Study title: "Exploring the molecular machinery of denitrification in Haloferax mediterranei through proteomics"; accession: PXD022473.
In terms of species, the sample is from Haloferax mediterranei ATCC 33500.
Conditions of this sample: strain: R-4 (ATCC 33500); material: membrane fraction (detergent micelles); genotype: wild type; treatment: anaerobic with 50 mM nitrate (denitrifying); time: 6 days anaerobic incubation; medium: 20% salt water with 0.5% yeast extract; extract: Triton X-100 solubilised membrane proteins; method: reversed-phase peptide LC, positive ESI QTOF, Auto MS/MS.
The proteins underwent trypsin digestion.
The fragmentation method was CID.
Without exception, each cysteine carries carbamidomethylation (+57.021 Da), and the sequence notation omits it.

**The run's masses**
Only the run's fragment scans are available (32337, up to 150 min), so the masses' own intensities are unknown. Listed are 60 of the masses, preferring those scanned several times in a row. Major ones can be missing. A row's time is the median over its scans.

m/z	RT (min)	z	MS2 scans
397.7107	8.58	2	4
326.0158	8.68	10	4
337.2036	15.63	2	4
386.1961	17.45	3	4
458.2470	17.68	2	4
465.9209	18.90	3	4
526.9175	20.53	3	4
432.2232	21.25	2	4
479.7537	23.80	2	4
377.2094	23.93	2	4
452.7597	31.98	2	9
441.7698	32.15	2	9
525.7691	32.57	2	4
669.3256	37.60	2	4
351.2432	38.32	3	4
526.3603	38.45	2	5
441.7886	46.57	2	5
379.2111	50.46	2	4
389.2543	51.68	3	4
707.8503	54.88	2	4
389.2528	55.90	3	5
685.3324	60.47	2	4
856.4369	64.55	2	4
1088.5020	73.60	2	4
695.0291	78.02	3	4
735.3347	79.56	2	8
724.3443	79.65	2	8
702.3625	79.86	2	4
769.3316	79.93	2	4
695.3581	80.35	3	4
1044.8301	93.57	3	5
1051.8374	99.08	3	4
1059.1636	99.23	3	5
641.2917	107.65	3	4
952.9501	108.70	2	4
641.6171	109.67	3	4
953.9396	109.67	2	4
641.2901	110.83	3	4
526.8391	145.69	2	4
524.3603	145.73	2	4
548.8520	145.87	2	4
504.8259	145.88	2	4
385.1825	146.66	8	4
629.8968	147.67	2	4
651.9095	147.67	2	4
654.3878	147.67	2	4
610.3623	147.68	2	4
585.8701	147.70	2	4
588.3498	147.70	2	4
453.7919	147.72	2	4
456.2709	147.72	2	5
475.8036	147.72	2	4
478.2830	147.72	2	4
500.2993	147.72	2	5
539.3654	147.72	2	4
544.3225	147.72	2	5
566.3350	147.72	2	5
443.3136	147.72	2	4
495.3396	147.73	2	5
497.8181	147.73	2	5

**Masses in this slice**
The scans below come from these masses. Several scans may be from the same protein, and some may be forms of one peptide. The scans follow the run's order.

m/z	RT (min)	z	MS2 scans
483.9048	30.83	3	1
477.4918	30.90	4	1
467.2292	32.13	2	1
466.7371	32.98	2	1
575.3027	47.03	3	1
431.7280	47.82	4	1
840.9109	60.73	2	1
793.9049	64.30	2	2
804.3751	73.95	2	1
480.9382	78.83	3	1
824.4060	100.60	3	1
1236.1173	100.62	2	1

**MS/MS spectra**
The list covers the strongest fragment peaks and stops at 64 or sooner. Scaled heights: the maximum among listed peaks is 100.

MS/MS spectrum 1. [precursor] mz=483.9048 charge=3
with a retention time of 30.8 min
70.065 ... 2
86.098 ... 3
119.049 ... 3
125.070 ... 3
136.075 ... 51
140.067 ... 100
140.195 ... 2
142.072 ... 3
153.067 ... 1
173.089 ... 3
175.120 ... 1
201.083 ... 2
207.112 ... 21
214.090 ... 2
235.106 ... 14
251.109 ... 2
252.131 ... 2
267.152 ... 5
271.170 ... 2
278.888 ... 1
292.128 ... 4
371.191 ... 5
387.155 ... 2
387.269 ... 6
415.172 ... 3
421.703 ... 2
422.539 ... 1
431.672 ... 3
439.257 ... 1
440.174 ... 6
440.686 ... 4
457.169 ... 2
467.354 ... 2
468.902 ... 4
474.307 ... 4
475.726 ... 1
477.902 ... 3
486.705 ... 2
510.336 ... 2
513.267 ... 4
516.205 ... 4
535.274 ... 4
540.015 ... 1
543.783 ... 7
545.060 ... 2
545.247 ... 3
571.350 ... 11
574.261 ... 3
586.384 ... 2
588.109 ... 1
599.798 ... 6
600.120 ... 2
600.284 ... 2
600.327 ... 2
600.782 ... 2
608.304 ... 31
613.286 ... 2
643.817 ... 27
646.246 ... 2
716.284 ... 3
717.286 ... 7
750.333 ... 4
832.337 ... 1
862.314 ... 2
Putative peptide: YAEERDDPSVLR (firm, 99%)
Ions assigned:
70.065 ... 2 <imm. P>
86.098 ... 3 <imm. L/I>
119.049 ... 3 <unassigned>
125.070 ... 3 <unassigned>
136.075 ... 51 <imm. Y>
140.067 ... 100 <unassigned>
140.195 ... 2 <unassigned>
142.072 ... 3 <unassigned>
153.067 ... 1 <unassigned>
173.089 ... 3 <unassigned>
175.120 ... 1 <y1>
201.083 ... 2 <unassigned>
207.112 ... 21 <a2>
214.090 ... 2 <unassigned>
235.106 ... 14 <b2>
251.109 ... 2 <unassigned>
252.131 ... 2 <unassigned>
267.152 ... 5 <unassigned>
271.170 ... 2 <y2-NH3>
278.888 ... 1 <unassigned>
292.128 ... 4 <unassigned>
371.191 ... 5 <unassigned>
387.155 ... 2 <unassigned>
387.269 ... 6 <y3>
415.172 ... 3 <unassigned>
421.703 ... 2 <unassigned>
422.539 ... 1 <unassigned>
431.672 ... 3 <b7-NH3++>
439.257 ... 1 <unassigned>
440.174 ... 6 <b7++>
440.686 ... 4 <unassigned>
457.169 ... 2 <unassigned>
467.354 ... 2 <unassigned>
468.902 ... 4 <unassigned>
474.307 ... 4 <y4>
475.726 ... 1 <unassigned>
477.902 ... 3 <parent-H2O+++>
486.705 ... 2 <unassigned>
510.336 ... 2 <unassigned>
513.267 ... 4 <unassigned>
516.205 ... 4 <internal ERDD>
535.274 ... 4 <y9-NH3++>
540.015 ... 1 <unassigned>
543.783 ... 7 <y9++>
545.060 ... 2 <unassigned>
545.247 ... 3 <unassigned>
571.350 ... 11 <y5>
574.261 ... 3 <unassigned>
586.384 ... 2 <unassigned>
588.109 ... 1 <unassigned>
599.798 ... 6 <y10-NH3++>
600.120 ... 2 <unassigned>
600.284 ... 2 <unassigned>
600.327 ... 2 <unassigned>
600.782 ... 2 <unassigned>
608.304 ... 31 <y10++>
613.286 ... 2 <unassigned>
643.817 ... 27 <y11++>
646.246 ... 2 <unassigned>
716.284 ... 3 <unassigned>
717.286 ... 7 <unassigned>
750.333 ... 4 <unassigned>
832.337 ... 1 <unassigned>
862.314 ... 2 <b7-NH3>

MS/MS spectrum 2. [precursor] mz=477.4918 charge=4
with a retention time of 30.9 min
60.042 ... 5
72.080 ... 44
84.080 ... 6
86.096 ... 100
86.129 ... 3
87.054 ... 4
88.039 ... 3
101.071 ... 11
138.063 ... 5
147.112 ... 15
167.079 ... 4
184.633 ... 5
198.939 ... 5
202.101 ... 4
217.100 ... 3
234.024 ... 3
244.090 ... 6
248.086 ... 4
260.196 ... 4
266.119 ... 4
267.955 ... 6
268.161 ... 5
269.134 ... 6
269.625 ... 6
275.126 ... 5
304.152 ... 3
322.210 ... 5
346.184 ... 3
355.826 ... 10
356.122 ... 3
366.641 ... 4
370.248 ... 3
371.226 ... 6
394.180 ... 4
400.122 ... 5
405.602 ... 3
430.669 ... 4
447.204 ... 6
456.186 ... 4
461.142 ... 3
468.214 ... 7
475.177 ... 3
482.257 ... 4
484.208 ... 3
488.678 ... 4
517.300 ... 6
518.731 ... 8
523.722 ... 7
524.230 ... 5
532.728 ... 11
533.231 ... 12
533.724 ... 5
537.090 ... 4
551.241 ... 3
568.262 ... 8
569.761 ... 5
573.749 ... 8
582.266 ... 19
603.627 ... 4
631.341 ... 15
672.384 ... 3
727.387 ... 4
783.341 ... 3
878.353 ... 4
Putative peptide: VSQMHHQSEVINEQLK (good, 90%)
Ions assigned:
60.042 ... 5 <unassigned>
72.080 ... 44 <imm. V>
84.080 ... 6 <imm. K-NH3>
86.096 ... 100 <imm. L/I>
86.129 ... 3 <unassigned>
87.054 ... 4 <imm. N>
88.039 ... 3 <unassigned>
101.071 ... 11 <imm. Q>
138.063 ... 5 <unassigned>
147.112 ... 15 <y1>
167.079 ... 4 <unassigned>
184.633 ... 5 <unassigned>
198.939 ... 5 <unassigned>
202.101 ... 4 <unassigned>
217.100 ... 3 <unassigned>
234.024 ... 3 <unassigned>
244.090 ... 6 <internal NE>
248.086 ... 4 <unassigned>
260.196 ... 4 <y2>
266.119 ... 4 <unassigned>
267.955 ... 6 <unassigned>
268.161 ... 5 <unassigned>
269.134 ... 6 <unassigned>
269.625 ... 6 <unassigned>
275.126 ... 5 <internal HH>
304.152 ... 3 <unassigned>
322.210 ... 5 <unassigned>
346.184 ... 3 <unassigned>
355.826 ... 10 <unassigned>
356.122 ... 3 <unassigned>
366.641 ... 4 <unassigned>
370.248 ... 3 <unassigned>
371.226 ... 6 <y3-NH3>
394.180 ... 4 <unassigned>
400.122 ... 5 <unassigned>
405.602 ... 3 <unassigned>
430.669 ... 4 <unassigned>
447.204 ... 6 <unassigned>
456.186 ... 4 <unassigned>
461.142 ... 3 <unassigned>
468.214 ... 7 <b8++>
475.177 ... 3 <unassigned>
482.257 ... 4 <unassigned>
484.208 ... 3 <unassigned>
488.678 ... 4 <unassigned>
517.300 ... 6 <y4>
518.731 ... 8 <unassigned>
523.722 ... 7 <b9-H2O++>
524.230 ... 5 <unassigned>
532.728 ... 11 <b9++>
533.231 ... 12 <b9++ isotope>
533.724 ... 5 <unassigned>
537.090 ... 4 <unassigned>
551.241 ... 3 <unassigned>
568.262 ... 8 <unassigned>
569.761 ... 5 <unassigned>
573.749 ... 8 <b10-NH3++>
582.266 ... 19 <b10++>
603.627 ... 4 <unassigned>
631.341 ... 15 <y5>
672.384 ... 3 <unassigned>
727.387 ... 4 <y6-NH3>
783.341 ... 3 <unassigned>
878.353 ... 4 <unassigned>

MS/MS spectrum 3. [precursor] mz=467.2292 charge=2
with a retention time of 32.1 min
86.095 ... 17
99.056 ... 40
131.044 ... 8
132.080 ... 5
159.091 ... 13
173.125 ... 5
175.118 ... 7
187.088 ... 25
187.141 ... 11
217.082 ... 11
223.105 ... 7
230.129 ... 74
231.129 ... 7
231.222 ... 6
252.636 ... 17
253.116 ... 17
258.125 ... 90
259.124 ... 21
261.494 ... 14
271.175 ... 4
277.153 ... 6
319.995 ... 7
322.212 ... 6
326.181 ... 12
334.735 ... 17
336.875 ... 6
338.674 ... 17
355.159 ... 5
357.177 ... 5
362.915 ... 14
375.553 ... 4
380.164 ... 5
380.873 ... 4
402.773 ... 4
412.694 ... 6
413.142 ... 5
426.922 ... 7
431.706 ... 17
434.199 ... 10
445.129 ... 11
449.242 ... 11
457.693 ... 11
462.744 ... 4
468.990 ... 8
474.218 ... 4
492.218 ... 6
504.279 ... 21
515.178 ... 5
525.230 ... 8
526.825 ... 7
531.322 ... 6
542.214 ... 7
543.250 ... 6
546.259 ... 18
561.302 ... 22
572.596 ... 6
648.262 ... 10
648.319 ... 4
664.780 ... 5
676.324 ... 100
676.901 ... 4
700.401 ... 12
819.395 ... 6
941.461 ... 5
Putative peptide: AWN(+0.98)GLSER (good, 90%)
Ions assigned:
86.095 ... 17 <imm. L/I>
99.056 ... 40 <unassigned>
131.044 ... 8 <unassigned>
132.080 ... 5 <unassigned>
159.091 ... 13 <imm. W>
173.125 ... 5 <unassigned>
175.118 ... 7 <y1>
187.088 ... 25 <unassigned>
187.141 ... 11 <unassigned>
217.082 ... 11 <internal SE>
223.105 ... 7 <unassigned>
230.129 ... 74 <a2>
231.129 ... 7 <unassigned>
231.222 ... 6 <unassigned>
252.636 ... 17 <unassigned>
253.116 ... 17 <unassigned>
258.125 ... 90 <b2>
259.124 ... 21 <unassigned>
261.494 ... 14 <unassigned>
271.175 ... 4 <unassigned>
277.153 ... 6 <unassigned>
319.995 ... 7 <unassigned>
322.212 ... 6 <unassigned>
326.181 ... 12 <unassigned>
334.735 ... 17 <unassigned>
336.875 ... 6 <unassigned>
338.674 ... 17 <unassigned>
355.159 ... 5 <unassigned>
357.177 ... 5 <unassigned>
362.915 ... 14 <unassigned>
375.553 ... 4 <unassigned>
380.164 ... 5 <unassigned>
380.873 ... 4 <unassigned>
402.773 ... 4 <unassigned>
412.694 ... 6 <unassigned>
413.142 ... 5 <b4-NH3>
426.922 ... 7 <unassigned>
431.706 ... 17 <y7++>
434.199 ... 10 <unassigned>
445.129 ... 11 <unassigned>
449.242 ... 11 <unassigned>
457.693 ... 11 <unassigned>
462.744 ... 4 <unassigned>
468.990 ... 8 <unassigned>
474.218 ... 4 <unassigned>
492.218 ... 6 <unassigned>
504.279 ... 21 <y4>
515.178 ... 5 <unassigned>
525.230 ... 8 <unassigned>
526.825 ... 7 <unassigned>
531.322 ... 6 <unassigned>
542.214 ... 7 <unassigned>
543.250 ... 6 <b5>
546.259 ... 18 <unassigned>
561.302 ... 22 <y5>
572.596 ... 6 <unassigned>
648.262 ... 10 <unassigned>
648.319 ... 4 <unassigned>
664.780 ... 5 <unassigned>
676.324 ... 100 <y6>
676.901 ... 4 <unassigned>
700.401 ... 12 <unassigned>
819.395 ... 6 <unassigned>
941.461 ... 5 <unassigned>

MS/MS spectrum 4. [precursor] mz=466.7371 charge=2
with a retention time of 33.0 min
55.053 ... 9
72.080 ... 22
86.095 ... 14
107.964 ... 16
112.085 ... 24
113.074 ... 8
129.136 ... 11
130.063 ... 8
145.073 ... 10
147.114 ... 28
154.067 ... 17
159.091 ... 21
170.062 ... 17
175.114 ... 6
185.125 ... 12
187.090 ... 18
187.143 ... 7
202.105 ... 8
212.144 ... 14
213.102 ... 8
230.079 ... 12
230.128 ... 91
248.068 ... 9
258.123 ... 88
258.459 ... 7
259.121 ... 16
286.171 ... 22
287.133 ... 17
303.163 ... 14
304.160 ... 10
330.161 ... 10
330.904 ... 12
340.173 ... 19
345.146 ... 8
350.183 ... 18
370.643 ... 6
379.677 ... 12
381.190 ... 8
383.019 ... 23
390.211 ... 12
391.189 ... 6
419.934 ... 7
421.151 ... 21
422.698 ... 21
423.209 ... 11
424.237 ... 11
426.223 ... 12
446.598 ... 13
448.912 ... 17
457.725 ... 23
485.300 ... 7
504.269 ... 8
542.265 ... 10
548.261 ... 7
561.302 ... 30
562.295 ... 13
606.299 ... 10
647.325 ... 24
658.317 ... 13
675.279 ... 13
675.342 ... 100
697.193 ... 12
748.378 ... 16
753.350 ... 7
Compared with scan 3, this peptide measures about 0.98 Da lighter. The peaks in common include scan 3's b2, y4 and y5. Shifted by that mass: scan 3's b5 to 542.265, y6 to 675.342.
Putative peptide: AWNGLSER (good, 90%)
Ions assigned:
55.053 ... 9 <unassigned>
72.080 ... 22 <unassigned>
86.095 ... 14 <imm. L/I>
107.964 ... 16 <unassigned>
112.085 ... 24 <imm. R-NH3>
113.074 ... 8 <unassigned>
129.136 ... 11 <unassigned>
130.063 ... 8 <unassigned>
145.073 ... 10 <unassigned>
147.114 ... 28 <unassigned>
154.067 ... 17 <unassigned>
159.091 ... 21 <imm. W>
170.062 ... 17 <unassigned>
175.114 ... 6 <unassigned>
185.125 ... 12 <unassigned>
187.090 ... 18 <unassigned>
187.143 ... 7 <unassigned>
202.105 ... 8 <unassigned>
212.144 ... 14 <unassigned>
213.102 ... 8 <unassigned>
230.079 ... 12 <unassigned>
230.128 ... 91 <a2>
248.068 ... 9 <unassigned>
258.123 ... 88 <b2>
258.459 ... 7 <unassigned>
259.121 ... 16 <unassigned>
286.171 ... 22 <unassigned>
287.133 ... 17 <y2-NH3>
303.163 ... 14 <unassigned>
304.160 ... 10 <y2>
330.161 ... 10 <unassigned>
330.904 ... 12 <unassigned>
340.173 ... 19 <unassigned>
345.146 ... 8 <unassigned>
350.183 ... 18 <unassigned>
370.643 ... 6 <unassigned>
379.677 ... 12 <unassigned>
381.190 ... 8 <unassigned>
383.019 ... 23 <unassigned>
390.211 ... 12 <unassigned>
391.189 ... 6 <y3>
419.934 ... 7 <unassigned>
421.151 ... 21 <unassigned>
422.698 ... 21 <y7-NH3++>
423.209 ... 11 <unassigned>
424.237 ... 11 <unassigned>
426.223 ... 12 <unassigned>
446.598 ... 13 <unassigned>
448.912 ... 17 <unassigned>
457.725 ... 23 <parent-H2O++>
485.300 ... 7 <unassigned>
504.269 ... 8 <y4>
542.265 ... 10 <b5>
548.261 ... 7 <unassigned>
561.302 ... 30 <y5>
562.295 ... 13 <unassigned>
606.299 ... 10 <unassigned>
647.325 ... 24 <unassigned>
658.317 ... 13 <y6-NH3>
675.279 ... 13 <unassigned>
675.342 ... 100 <y6>
697.193 ... 12 <unassigned>
748.378 ... 16 <unassigned>
753.350 ... 7 <unassigned>

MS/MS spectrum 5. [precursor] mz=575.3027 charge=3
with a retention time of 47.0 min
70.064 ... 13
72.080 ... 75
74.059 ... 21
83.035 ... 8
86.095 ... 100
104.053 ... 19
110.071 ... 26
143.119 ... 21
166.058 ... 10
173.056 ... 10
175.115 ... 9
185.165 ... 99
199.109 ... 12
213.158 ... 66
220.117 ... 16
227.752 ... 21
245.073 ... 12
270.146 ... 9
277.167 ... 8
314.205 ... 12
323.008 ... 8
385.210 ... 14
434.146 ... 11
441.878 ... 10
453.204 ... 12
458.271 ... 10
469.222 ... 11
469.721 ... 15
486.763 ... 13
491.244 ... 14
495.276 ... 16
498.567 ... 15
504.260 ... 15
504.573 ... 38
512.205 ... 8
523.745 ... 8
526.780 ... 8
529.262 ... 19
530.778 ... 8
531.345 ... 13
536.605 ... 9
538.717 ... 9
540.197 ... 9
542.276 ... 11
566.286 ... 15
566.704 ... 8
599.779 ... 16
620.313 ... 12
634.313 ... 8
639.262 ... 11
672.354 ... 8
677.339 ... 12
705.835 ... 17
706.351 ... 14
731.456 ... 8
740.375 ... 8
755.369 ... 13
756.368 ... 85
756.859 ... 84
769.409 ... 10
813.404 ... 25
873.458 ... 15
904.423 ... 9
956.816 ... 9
Putative peptide: VLTGDEHVAFHEITR (good, 90%)
Ions assigned:
70.064 ... 13 <unassigned>
72.080 ... 75 <imm. V>
74.059 ... 21 <imm. T>
83.035 ... 8 <unassigned>
86.095 ... 100 <imm. L/I>
104.053 ... 19 <unassigned>
110.071 ... 26 <imm. H>
143.119 ... 21 <unassigned>
166.058 ... 10 <unassigned>
173.056 ... 10 <internal GD>
175.115 ... 9 <y1>
185.165 ... 99 <a2>
199.109 ... 12 <unassigned>
213.158 ... 66 <b2>
220.117 ... 16 <unassigned>
227.752 ... 21 <unassigned>
245.073 ... 12 <internal DE>
270.146 ... 9 <unassigned>
277.167 ... 8 <unassigned>
314.205 ... 12 <b3>
323.008 ... 8 <unassigned>
385.210 ... 14 <unassigned>
434.146 ... 11 <unassigned>
441.878 ... 10 <unassigned>
453.204 ... 12 <unassigned>
458.271 ... 10 <unassigned>
469.222 ... 11 <unassigned>
469.721 ... 15 <unassigned>
486.763 ... 13 <y8++>
491.244 ... 14 <unassigned>
495.276 ... 16 <unassigned>
498.567 ... 15 <unassigned>
504.260 ... 15 <unassigned>
504.573 ... 38 <y13+++>
512.205 ... 8 <unassigned>
523.745 ... 8 <unassigned>
526.780 ... 8 <unassigned>
529.262 ... 19 <unassigned>
530.778 ... 8 <unassigned>
531.345 ... 13 <unassigned>
536.605 ... 9 <unassigned>
538.717 ... 9 <unassigned>
540.197 ... 9 <unassigned>
542.276 ... 11 <unassigned>
566.286 ... 15 <unassigned>
566.704 ... 8 <unassigned>
599.779 ... 16 <unassigned>
620.313 ... 12 <unassigned>
634.313 ... 8 <unassigned>
639.262 ... 11 <unassigned>
672.354 ... 8 <unassigned>
677.339 ... 12 <unassigned>
705.835 ... 17 <y12++>
706.351 ... 14 <unassigned>
731.456 ... 8 <unassigned>
740.375 ... 8 <unassigned>
755.369 ... 13 <unassigned>
756.368 ... 85 <y13++>
756.859 ... 84 <unassigned>
769.409 ... 10 <unassigned>
813.404 ... 25 <unassigned>
873.458 ... 15 <y7>
904.423 ... 9 <unassigned>
956.816 ... 9 <unassigned>

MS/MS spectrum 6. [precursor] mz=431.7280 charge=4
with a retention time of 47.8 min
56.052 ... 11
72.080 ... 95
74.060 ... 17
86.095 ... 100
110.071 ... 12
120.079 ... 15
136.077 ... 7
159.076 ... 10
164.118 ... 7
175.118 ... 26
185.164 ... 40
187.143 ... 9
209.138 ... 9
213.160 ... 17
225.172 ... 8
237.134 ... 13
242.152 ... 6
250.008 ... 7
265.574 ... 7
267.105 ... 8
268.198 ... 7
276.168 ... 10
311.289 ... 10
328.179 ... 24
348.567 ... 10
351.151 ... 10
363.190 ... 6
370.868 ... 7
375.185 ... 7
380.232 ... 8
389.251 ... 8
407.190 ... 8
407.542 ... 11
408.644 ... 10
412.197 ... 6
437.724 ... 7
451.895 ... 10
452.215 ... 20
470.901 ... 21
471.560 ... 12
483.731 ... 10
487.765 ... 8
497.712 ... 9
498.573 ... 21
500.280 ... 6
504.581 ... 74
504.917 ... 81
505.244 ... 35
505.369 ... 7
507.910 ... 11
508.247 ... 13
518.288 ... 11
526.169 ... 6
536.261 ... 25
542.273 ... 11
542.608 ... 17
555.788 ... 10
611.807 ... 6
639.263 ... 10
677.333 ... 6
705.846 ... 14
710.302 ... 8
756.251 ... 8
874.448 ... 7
Same neutral mass as scan 5, at another charge. The peaks in common include that scan's b2, y1, y12++ and y13+++.
Putative peptide: VLTGDEHVAFHEITR (good, 90%)
Ions assigned:
56.052 ... 11 <unassigned>
72.080 ... 95 <imm. V>
74.060 ... 17 <imm. T>
86.095 ... 100 <imm. L/I>
110.071 ... 12 <imm. H>
120.079 ... 15 <imm. F>
136.077 ... 7 <unassigned>
159.076 ... 10 <internal TG>
164.118 ... 7 <unassigned>
175.118 ... 26 <y1>
185.164 ... 40 <a2>
187.143 ... 9 <unassigned>
209.138 ... 9 <internal HV-CO>
213.160 ... 17 <b2>
225.172 ... 8 <unassigned>
237.134 ... 13 <internal HV>
242.152 ... 6 <unassigned>
250.008 ... 7 <unassigned>
265.574 ... 7 <unassigned>
267.105 ... 8 <unassigned>
268.198 ... 7 <unassigned>
276.168 ... 10 <y2>
311.289 ... 10 <unassigned>
328.179 ... 24 <y5++>
348.567 ... 10 <unassigned>
351.151 ... 10 <unassigned>
363.190 ... 6 <unassigned>
370.868 ... 7 <unassigned>
375.185 ... 7 <unassigned>
380.232 ... 8 <unassigned>
389.251 ... 8 <y3>
407.190 ... 8 <unassigned>
407.542 ... 11 <unassigned>
408.644 ... 10 <unassigned>
412.197 ... 6 <unassigned>
437.724 ... 7 <unassigned>
451.895 ... 10 <y11+++>
452.215 ... 20 <unassigned>
470.901 ... 21 <y12+++>
471.560 ... 12 <unassigned>
483.731 ... 10 <unassigned>
487.765 ... 8 <unassigned>
497.712 ... 9 <unassigned>
498.573 ... 21 <unassigned>
500.280 ... 6 <y4-H2O>
504.581 ... 74 <y13+++>
504.917 ... 81 <y13+++ isotope>
505.244 ... 35 <unassigned>
505.369 ... 7 <unassigned>
507.910 ... 11 <unassigned>
508.247 ... 13 <unassigned>
518.288 ... 11 <y4>
526.169 ... 6 <unassigned>
536.261 ... 25 <unassigned>
542.273 ... 11 <y14+++>
542.608 ... 17 <y14+++ isotope>
555.788 ... 10 <unassigned>
611.807 ... 6 <unassigned>
639.263 ... 10 <unassigned>
677.333 ... 6 <y11++>
705.846 ... 14 <y12++>
710.302 ... 8 <unassigned>
756.251 ... 8 <unassigned>
874.448 ... 7 <unassigned>

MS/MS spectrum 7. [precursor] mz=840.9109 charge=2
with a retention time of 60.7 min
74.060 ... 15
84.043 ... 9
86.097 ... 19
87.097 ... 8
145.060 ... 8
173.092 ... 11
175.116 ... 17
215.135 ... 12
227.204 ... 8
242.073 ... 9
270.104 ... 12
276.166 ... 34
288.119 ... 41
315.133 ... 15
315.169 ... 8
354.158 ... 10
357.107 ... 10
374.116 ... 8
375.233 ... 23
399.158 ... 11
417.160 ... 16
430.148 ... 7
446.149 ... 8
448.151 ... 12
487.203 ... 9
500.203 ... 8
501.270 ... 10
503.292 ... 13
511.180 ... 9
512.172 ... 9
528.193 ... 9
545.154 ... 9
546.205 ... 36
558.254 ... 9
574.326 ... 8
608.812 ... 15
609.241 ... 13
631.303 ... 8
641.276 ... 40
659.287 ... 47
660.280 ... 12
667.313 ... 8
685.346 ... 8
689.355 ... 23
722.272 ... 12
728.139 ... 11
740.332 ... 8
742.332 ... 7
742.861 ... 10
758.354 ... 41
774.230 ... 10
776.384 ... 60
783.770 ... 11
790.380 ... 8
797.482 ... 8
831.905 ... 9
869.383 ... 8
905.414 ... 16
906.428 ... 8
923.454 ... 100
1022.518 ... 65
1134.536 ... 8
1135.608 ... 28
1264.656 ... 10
Putative peptide: TADEELVFSDAQVTR (firm, 99%)
Ions assigned:
74.060 ... 15 <a1>
84.043 ... 9 <imm. E-H2O>
86.097 ... 19 <imm. L/I>
87.097 ... 8 <unassigned>
145.060 ... 8 <unassigned>
173.092 ... 11 <b2>
175.116 ... 17 <y1>
215.135 ... 12 <unassigned>
227.204 ... 8 <unassigned>
242.073 ... 9 <unassigned>
270.104 ... 12 <b3-H2O>
276.166 ... 34 <y2>
288.119 ... 41 <b3>
315.133 ... 15 <unassigned>
315.169 ... 8 <unassigned>
354.158 ... 10 <unassigned>
357.107 ... 10 <unassigned>
374.116 ... 8 <internal DEE>
375.233 ... 23 <y3>
399.158 ... 11 <unassigned>
417.160 ... 16 <b4>
430.148 ... 7 <unassigned>
446.149 ... 8 <unassigned>
448.151 ... 12 <unassigned>
487.203 ... 9 <internal DEEL>
500.203 ... 8 <unassigned>
501.270 ... 10 <unassigned>
503.292 ... 13 <y4>
511.180 ... 9 <unassigned>
512.172 ... 9 <unassigned>
528.193 ... 9 <b5-H2O>
545.154 ... 9 <unassigned>
546.205 ... 36 <b5>
558.254 ... 9 <unassigned>
574.326 ... 8 <y5>
608.812 ... 15 <unassigned>
609.241 ... 13 <unassigned>
631.303 ... 8 <unassigned>
641.276 ... 40 <b6-H2O>
659.287 ... 47 <b6>
660.280 ... 12 <unassigned>
667.313 ... 8 <unassigned>
685.346 ... 8 <unassigned>
689.355 ... 23 <y6>
722.272 ... 12 <unassigned>
728.139 ... 11 <unassigned>
740.332 ... 8 <unassigned>
742.332 ... 7 <unassigned>
742.861 ... 10 <unassigned>
758.354 ... 41 <b7>
774.230 ... 10 <unassigned>
776.384 ... 60 <y7>
783.770 ... 11 <unassigned>
790.380 ... 8 <y14++>
797.482 ... 8 <unassigned>
831.905 ... 9 <parent-H2O++>
869.383 ... 8 <unassigned>
905.414 ... 16 <b8>
906.428 ... 8 <y8-NH3>
923.454 ... 100 <y8>
1022.518 ... 65 <y9>
1134.536 ... 8 <unassigned>
1135.608 ... 28 <y10>
1264.656 ... 10 <y11>

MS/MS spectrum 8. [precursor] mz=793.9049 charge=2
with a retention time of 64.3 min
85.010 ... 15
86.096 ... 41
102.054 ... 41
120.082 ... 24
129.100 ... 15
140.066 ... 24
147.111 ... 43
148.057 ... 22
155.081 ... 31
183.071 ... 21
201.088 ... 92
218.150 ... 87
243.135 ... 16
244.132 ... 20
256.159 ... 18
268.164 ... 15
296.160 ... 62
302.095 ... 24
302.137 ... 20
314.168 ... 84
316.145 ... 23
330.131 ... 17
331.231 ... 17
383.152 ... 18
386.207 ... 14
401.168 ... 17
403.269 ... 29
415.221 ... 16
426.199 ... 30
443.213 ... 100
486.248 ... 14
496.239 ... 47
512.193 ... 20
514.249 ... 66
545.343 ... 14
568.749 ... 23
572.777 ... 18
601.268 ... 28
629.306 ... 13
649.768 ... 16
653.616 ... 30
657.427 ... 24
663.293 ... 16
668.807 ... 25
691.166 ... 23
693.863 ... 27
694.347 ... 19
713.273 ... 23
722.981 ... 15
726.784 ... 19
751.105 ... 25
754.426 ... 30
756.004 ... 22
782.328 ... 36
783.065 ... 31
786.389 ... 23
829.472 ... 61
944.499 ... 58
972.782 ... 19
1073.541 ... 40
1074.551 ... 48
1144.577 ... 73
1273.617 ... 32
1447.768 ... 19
Putative peptide: EALEAEDGDLAAAIAK (good, 90%)
Ions assigned:
85.010 ... 15 <unassigned>
86.096 ... 41 <imm. L/I>
102.054 ... 41 <a1>
120.082 ... 24 <unassigned>
129.100 ... 15 <y1-H2O>
140.066 ... 24 <unassigned>
147.111 ... 43 <y1>
148.057 ... 22 <unassigned>
155.081 ... 31 <unassigned>
183.071 ... 21 <unassigned>
201.088 ... 92 <b2>
218.150 ... 87 <y2>
243.135 ... 16 <unassigned>
244.132 ... 20 <unassigned>
256.159 ... 18 <unassigned>
268.164 ... 15 <unassigned>
296.160 ... 62 <b3-H2O>
302.095 ... 24 <internal EDG>
302.137 ... 20 <unassigned>
314.168 ... 84 <b3>
316.145 ... 23 <unassigned>
330.131 ... 17 <unassigned>
331.231 ... 17 <y3>
383.152 ... 18 <unassigned>
386.207 ... 14 <unassigned>
401.168 ... 17 <unassigned>
403.269 ... 29 <unassigned>
415.221 ... 16 <unassigned>
426.199 ... 30 <unassigned>
443.213 ... 100 <b4>
486.248 ... 14 <unassigned>
496.239 ... 47 <b5-H2O>
512.193 ... 20 <unassigned>
514.249 ... 66 <b5>
545.343 ... 14 <unassigned>
568.749 ... 23 <unassigned>
572.777 ... 18 <unassigned>
601.268 ... 28 <unassigned>
629.306 ... 13 <unassigned>
649.768 ... 16 <unassigned>
653.616 ... 30 <unassigned>
657.427 ... 24 <y7>
663.293 ... 16 <unassigned>
668.807 ... 25 <unassigned>
691.166 ... 23 <unassigned>
693.863 ... 27 <y14++>
694.347 ... 19 <unassigned>
713.273 ... 23 <unassigned>
722.981 ... 15 <unassigned>
726.784 ... 19 <unassigned>
751.105 ... 25 <unassigned>
754.426 ... 30 <unassigned>
756.004 ... 22 <unassigned>
782.328 ... 36 <unassigned>
783.065 ... 31 <unassigned>
786.389 ... 23 <unassigned>
829.472 ... 61 <y9>
944.499 ... 58 <y10>
972.782 ... 19 <unassigned>
1073.541 ... 40 <y11>
1074.551 ... 48 <y11 isotope>
1144.577 ... 73 <y12>
1273.617 ... 32 <y13>
1447.768 ... 19 <unassigned>

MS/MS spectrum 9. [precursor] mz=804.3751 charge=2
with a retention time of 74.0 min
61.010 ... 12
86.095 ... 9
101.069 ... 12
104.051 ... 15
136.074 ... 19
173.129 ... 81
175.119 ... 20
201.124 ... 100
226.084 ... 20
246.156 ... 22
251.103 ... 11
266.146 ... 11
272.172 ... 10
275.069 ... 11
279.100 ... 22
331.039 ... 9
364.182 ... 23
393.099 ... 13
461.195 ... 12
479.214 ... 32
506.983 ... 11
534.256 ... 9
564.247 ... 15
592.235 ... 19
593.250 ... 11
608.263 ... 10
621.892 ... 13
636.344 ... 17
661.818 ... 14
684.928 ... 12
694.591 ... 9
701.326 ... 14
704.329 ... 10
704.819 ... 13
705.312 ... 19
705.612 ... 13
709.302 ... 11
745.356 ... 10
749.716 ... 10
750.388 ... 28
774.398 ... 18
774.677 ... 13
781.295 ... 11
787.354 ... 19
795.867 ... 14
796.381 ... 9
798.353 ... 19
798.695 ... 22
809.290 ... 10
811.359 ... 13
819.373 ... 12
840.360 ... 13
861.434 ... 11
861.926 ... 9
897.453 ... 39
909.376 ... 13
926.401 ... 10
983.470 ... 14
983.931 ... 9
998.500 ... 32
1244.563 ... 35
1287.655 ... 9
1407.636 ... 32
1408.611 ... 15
Putative peptide: TVYDMTFNYNLAR (good, 90%)
Ions assigned:
61.010 ... 12 <unassigned>
86.095 ... 9 <imm. L/I>
101.069 ... 12 <unassigned>
104.051 ... 15 <imm. M>
136.074 ... 19 <imm. Y>
173.129 ... 81 <a2>
175.119 ... 20 <y1>
201.124 ... 100 <b2>
226.084 ... 20 <unassigned>
246.156 ... 22 <y2>
251.103 ... 11 <unassigned>
266.146 ... 11 <unassigned>
272.172 ... 10 <unassigned>
275.069 ... 11 <unassigned>
279.100 ... 22 <unassigned>
331.039 ... 9 <unassigned>
364.182 ... 23 <b3>
393.099 ... 13 <unassigned>
461.195 ... 12 <b4-H2O>
479.214 ... 32 <b4>
506.983 ... 11 <unassigned>
534.256 ... 9 <unassigned>
564.247 ... 15 <unassigned>
592.235 ... 19 <b5-H2O>
593.250 ... 11 <unassigned>
608.263 ... 10 <unassigned>
621.892 ... 13 <unassigned>
636.344 ... 17 <y5>
661.818 ... 14 <unassigned>
684.928 ... 12 <unassigned>
694.591 ... 9 <unassigned>
701.326 ... 14 <unassigned>
704.329 ... 10 <y11++>
704.819 ... 13 <unassigned>
705.312 ... 19 <unassigned>
705.612 ... 13 <unassigned>
709.302 ... 11 <unassigned>
745.356 ... 10 <y12-NH3++>
749.716 ... 10 <unassigned>
750.388 ... 28 <y6>
774.398 ... 18 <unassigned>
774.677 ... 13 <unassigned>
781.295 ... 11 <unassigned>
787.354 ... 19 <unassigned>
795.867 ... 14 <parent-NH3++>
796.381 ... 9 <unassigned>
798.353 ... 19 <unassigned>
798.695 ... 22 <unassigned>
809.290 ... 10 <unassigned>
811.359 ... 13 <unassigned>
819.373 ... 12 <unassigned>
840.360 ... 13 <b7-H2O>
861.434 ... 11 <unassigned>
861.926 ... 9 <unassigned>
897.453 ... 39 <y7>
909.376 ... 13 <unassigned>
926.401 ... 10 <unassigned>
983.470 ... 14 <unassigned>
983.931 ... 9 <unassigned>
998.500 ... 32 <y8>
1244.563 ... 35 <y10>
1287.655 ... 9 <unassigned>
1407.636 ... 32 <y11>
1408.611 ... 15 <unassigned>

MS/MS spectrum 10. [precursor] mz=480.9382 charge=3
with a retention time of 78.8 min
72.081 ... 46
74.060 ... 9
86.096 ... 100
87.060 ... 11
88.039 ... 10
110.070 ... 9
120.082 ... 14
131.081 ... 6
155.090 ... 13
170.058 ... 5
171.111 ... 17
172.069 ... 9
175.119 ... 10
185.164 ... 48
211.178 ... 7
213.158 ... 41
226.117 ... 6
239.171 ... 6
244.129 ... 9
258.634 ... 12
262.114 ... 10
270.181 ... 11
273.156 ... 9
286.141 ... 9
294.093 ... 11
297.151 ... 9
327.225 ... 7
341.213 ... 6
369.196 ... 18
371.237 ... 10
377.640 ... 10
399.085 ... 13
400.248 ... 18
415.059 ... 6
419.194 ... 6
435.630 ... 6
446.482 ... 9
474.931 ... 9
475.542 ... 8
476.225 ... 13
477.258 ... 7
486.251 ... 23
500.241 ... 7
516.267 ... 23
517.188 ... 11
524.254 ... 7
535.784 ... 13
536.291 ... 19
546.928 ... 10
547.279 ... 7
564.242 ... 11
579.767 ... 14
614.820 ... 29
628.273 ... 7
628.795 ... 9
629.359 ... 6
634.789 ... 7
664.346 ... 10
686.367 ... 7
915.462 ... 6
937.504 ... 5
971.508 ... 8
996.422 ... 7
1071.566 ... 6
Putative peptide: LVSAVGLDGIFGHR (firm, 99%)
Ions assigned:
72.081 ... 46 <imm. V>
74.060 ... 9 <unassigned>
86.096 ... 100 <imm. L/I>
87.060 ... 11 <unassigned>
88.039 ... 10 <imm. D>
110.070 ... 9 <imm. H>
120.082 ... 14 <imm. F>
131.081 ... 6 <unassigned>
155.090 ... 13 <unassigned>
170.058 ... 5 <unassigned>
171.111 ... 17 <internal AV>
172.069 ... 9 <unassigned>
175.119 ... 10 <y1>
185.164 ... 48 <a2>
211.178 ... 7 <unassigned>
213.158 ... 41 <b2>
226.117 ... 6 <unassigned>
239.171 ... 6 <unassigned>
244.129 ... 9 <unassigned>
258.634 ... 12 <y4++>
262.114 ... 10 <unassigned>
270.181 ... 11 <internal VGL>
273.156 ... 9 <unassigned>
286.141 ... 9 <unassigned>
294.093 ... 11 <unassigned>
297.151 ... 9 <unassigned>
327.225 ... 7 <unassigned>
341.213 ... 6 <internal AVGL>
369.196 ... 18 <y3>
371.237 ... 10 <unassigned>
377.640 ... 10 <unassigned>
399.085 ... 13 <unassigned>
400.248 ... 18 <unassigned>
415.059 ... 6 <unassigned>
419.194 ... 6 <unassigned>
435.630 ... 6 <unassigned>
446.482 ... 9 <unassigned>
474.931 ... 9 <parent-H2O+++>
475.542 ... 8 <unassigned>
476.225 ... 13 <unassigned>
477.258 ... 7 <y9-H2O++>
486.251 ... 23 <y9++>
500.241 ... 7 <unassigned>
516.267 ... 23 <y4>
517.188 ... 11 <unassigned>
524.254 ... 7 <unassigned>
535.784 ... 13 <y10++>
536.291 ... 19 <unassigned>
546.928 ... 10 <unassigned>
547.279 ... 7 <unassigned>
564.242 ... 11 <unassigned>
579.767 ... 14 <unassigned>
614.820 ... 29 <y12++>
628.273 ... 7 <unassigned>
628.795 ... 9 <unassigned>
629.359 ... 6 <y5>
634.789 ... 7 <unassigned>
664.346 ... 10 <y13++>
686.367 ... 7 <y6>
915.462 ... 6 <unassigned>
937.504 ... 5 <unassigned>
971.508 ... 8 <y9>
996.422 ... 7 <unassigned>
1071.566 ... 6 <unassigned>

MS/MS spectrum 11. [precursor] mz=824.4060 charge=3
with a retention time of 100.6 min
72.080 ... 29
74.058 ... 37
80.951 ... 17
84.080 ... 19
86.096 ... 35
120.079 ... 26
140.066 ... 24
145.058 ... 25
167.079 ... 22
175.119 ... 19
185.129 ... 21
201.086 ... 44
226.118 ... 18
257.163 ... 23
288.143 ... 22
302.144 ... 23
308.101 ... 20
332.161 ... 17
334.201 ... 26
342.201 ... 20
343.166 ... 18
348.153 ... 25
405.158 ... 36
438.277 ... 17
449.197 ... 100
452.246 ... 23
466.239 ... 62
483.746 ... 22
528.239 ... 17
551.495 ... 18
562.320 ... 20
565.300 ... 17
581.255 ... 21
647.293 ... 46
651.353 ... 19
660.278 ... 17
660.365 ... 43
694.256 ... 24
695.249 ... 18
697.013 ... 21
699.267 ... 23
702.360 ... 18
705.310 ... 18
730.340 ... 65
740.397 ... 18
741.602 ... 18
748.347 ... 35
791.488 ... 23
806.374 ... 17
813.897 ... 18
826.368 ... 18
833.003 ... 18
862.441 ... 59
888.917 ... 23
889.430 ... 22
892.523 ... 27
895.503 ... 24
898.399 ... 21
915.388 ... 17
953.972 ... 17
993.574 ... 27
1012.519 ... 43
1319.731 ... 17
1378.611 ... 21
Putative peptide: AEFTPTTPFCPQTTTLIVGSFR (good, 90%)
Ions assigned:
72.080 ... 29 <imm. V>
74.058 ... 37 <imm. T>
80.951 ... 17 <unassigned>
84.080 ... 19 <unassigned>
86.096 ... 35 <imm. L/I>
120.079 ... 26 <imm. F>
140.066 ... 24 <unassigned>
145.058 ... 25 <unassigned>
167.079 ... 22 <unassigned>
175.119 ... 19 <y1>
185.129 ... 21 <unassigned>
201.086 ... 44 <b2>
226.118 ... 18 <internal PQ>
257.163 ... 23 <unassigned>
288.143 ... 22 <unassigned>
302.144 ... 23 <unassigned>
308.101 ... 20 <unassigned>
332.161 ... 17 <unassigned>
334.201 ... 26 <unassigned>
342.201 ... 20 <unassigned>
343.166 ... 18 <unassigned>
348.153 ... 25 <b3>
405.158 ... 36 <internal PFC>
438.277 ... 17 <unassigned>
449.197 ... 100 <b4>
452.246 ... 23 <unassigned>
466.239 ... 62 <y4>
483.746 ... 22 <unassigned>
528.239 ... 17 <b5-H2O>
551.495 ... 18 <unassigned>
562.320 ... 20 <unassigned>
565.300 ... 17 <y5>
581.255 ... 21 <unassigned>
647.293 ... 46 <b6>
651.353 ... 19 <y12-H2O++>
660.278 ... 17 <unassigned>
660.365 ... 43 <y12++>
694.256 ... 24 <unassigned>
695.249 ... 18 <unassigned>
697.013 ... 21 <unassigned>
699.267 ... 23 <unassigned>
702.360 ... 18 <unassigned>
705.310 ... 18 <unassigned>
730.340 ... 65 <b7-H2O>
740.397 ... 18 <y13++>
741.602 ... 18 <unassigned>
748.347 ... 35 <b7>
791.488 ... 23 <y7>
806.374 ... 17 <unassigned>
813.897 ... 18 <unassigned>
826.368 ... 18 <unassigned>
833.003 ... 18 <unassigned>
862.441 ... 59 <y15++>
888.917 ... 23 <unassigned>
889.430 ... 22 <unassigned>
892.523 ... 27 <y8>
895.503 ... 24 <unassigned>
898.399 ... 21 <unassigned>
915.388 ... 17 <unassigned>
953.972 ... 17 <unassigned>
993.574 ... 27 <y9>
1012.519 ... 43 <unassigned>
1319.731 ... 17 <y12>
1378.611 ... 21 <unassigned>

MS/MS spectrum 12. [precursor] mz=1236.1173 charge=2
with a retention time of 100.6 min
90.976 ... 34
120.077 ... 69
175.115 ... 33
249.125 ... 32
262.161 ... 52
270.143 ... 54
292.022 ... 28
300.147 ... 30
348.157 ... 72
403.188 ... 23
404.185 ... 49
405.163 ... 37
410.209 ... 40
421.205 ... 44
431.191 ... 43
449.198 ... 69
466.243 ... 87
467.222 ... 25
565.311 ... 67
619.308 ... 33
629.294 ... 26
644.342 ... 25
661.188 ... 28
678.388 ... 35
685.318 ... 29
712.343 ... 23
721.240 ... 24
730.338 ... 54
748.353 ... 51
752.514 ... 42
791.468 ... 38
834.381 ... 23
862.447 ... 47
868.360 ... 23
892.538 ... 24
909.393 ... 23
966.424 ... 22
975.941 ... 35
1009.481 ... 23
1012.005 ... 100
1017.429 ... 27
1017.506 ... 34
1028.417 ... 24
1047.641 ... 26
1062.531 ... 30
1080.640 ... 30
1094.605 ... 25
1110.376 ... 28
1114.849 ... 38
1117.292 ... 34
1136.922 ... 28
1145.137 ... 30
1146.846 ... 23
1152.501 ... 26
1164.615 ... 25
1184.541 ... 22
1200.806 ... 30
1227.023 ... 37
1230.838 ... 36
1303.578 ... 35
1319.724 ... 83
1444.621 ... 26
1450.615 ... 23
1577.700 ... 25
Same neutral mass as scan 11, at another charge and at about the same time. The peaks in common include that scan's b3, b4, b7, y4, y5, y8, y12 and y15++.
Putative peptide: AEFTPTTPFCPQTTTLIVGSFR (good, 90%)
Ions assigned:
90.976 ... 34 <unassigned>
120.077 ... 69 <unassigned>
175.115 ... 33 <unassigned>
249.125 ... 32 <unassigned>
262.161 ... 52 <unassigned>
270.143 ... 54 <unassigned>
292.022 ... 28 <unassigned>
300.147 ... 30 <unassigned>
348.157 ... 72 <b3>
403.188 ... 23 <unassigned>
404.185 ... 49 <unassigned>
405.163 ... 37 <unassigned>
410.209 ... 40 <unassigned>
421.205 ... 44 <a4>
431.191 ... 43 <b4-H2O>
449.198 ... 69 <b4>
466.243 ... 87 <y4>
467.222 ... 25 <unassigned>
565.311 ... 67 <y5>
619.308 ... 33 <unassigned>
629.294 ... 26 <b6-H2O>
644.342 ... 25 <unassigned>
661.188 ... 28 <unassigned>
678.388 ... 35 <y6>
685.318 ... 29 <unassigned>
712.343 ... 23 <unassigned>
721.240 ... 24 <unassigned>
730.338 ... 54 <b7-H2O>
748.353 ... 51 <b7>
752.514 ... 42 <unassigned>
791.468 ... 38 <y7>
834.381 ... 23 <unassigned>
862.447 ... 47 <y15++>
868.360 ... 23 <unassigned>
892.538 ... 24 <y8>
909.393 ... 23 <unassigned>
966.424 ... 22 <unassigned>
975.941 ... 35 <unassigned>
1009.481 ... 23 <unassigned>
1012.005 ... 100 <y18++>
1017.429 ... 27 <unassigned>
1017.506 ... 34 <unassigned>
1028.417 ... 24 <unassigned>
1047.641 ... 26 <unassigned>
1062.531 ... 30 <y19++>
1080.640 ... 30 <unassigned>
1094.605 ... 25 <y10>
1110.376 ... 28 <unassigned>
1114.849 ... 38 <unassigned>
1117.292 ... 34 <unassigned>
1136.922 ... 28 <unassigned>
1145.137 ... 30 <unassigned>
1146.846 ... 23 <unassigned>
1152.501 ... 26 <b10>
1164.615 ... 25 <unassigned>
1184.541 ... 22 <unassigned>
1200.806 ... 30 <unassigned>
1227.023 ... 37 <unassigned>
1230.838 ... 36 <unassigned>
1303.578 ... 35 <unassigned>
1319.724 ... 83 <y12>
1444.621 ... 26 <unassigned>
1450.615 ... 23 <unassigned>
1577.700 ... 25 <unassigned>

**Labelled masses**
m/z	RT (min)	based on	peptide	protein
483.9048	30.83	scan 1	YAEERDDPSVLR	DUF7998 domain-containing protein (I3R6L1)
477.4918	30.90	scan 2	VSQMHHQSEVINEQLK	DUF7998 domain-containing protein (I3R6L1)
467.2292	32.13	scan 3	AWN(+0.98)GLSER	DUF7998 domain-containing protein (I3R6L1)
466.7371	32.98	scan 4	AWNGLSER	DUF7998 domain-containing protein (I3R6L1)
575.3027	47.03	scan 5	VLTGDEHVAFHEITR	DUF7998 domain-containing protein (I3R6L1)
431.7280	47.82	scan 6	VLTGDEHVAFHEITR	DUF7998 domain-containing protein (I3R6L1)
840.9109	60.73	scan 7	TADEELVFSDAQVTR	nac
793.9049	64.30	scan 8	EALEAEDGDLAAAIAK	nac
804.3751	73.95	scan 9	TVYDMTFNYNLAR	DUF7998 domain-containing protein (I3R6L1)
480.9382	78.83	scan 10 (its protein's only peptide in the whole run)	LVSAVGLDGIFGHR	Uncharacterized protein (I3R820) (rests on one peptide)
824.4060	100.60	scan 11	AEFTPTTPFCPQTTTLIVGSFR	DUF7998 domain-containing protein (I3R6L1)
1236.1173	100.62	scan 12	AEFTPTTPFCPQTTTLIVGSFR	DUF7998 domain-containing protein (I3R6L1)

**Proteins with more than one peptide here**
- Scans 1, 2, 3, 4, 5, 6, 9, 11 and 12: 6 peptides of DUF7998 domain-containing protein (HFX_2182, I3R6L1). These scans cover residues 40-54, 61-73, 87-128 and 138-153 of its 205 residues.
- Scans 7 and 8: 2 peptides of Nascent polypeptide-associated complex protein (nac, A0A059TNC1). These scans cover residues 29-43 and 99-114 of its 131 residues.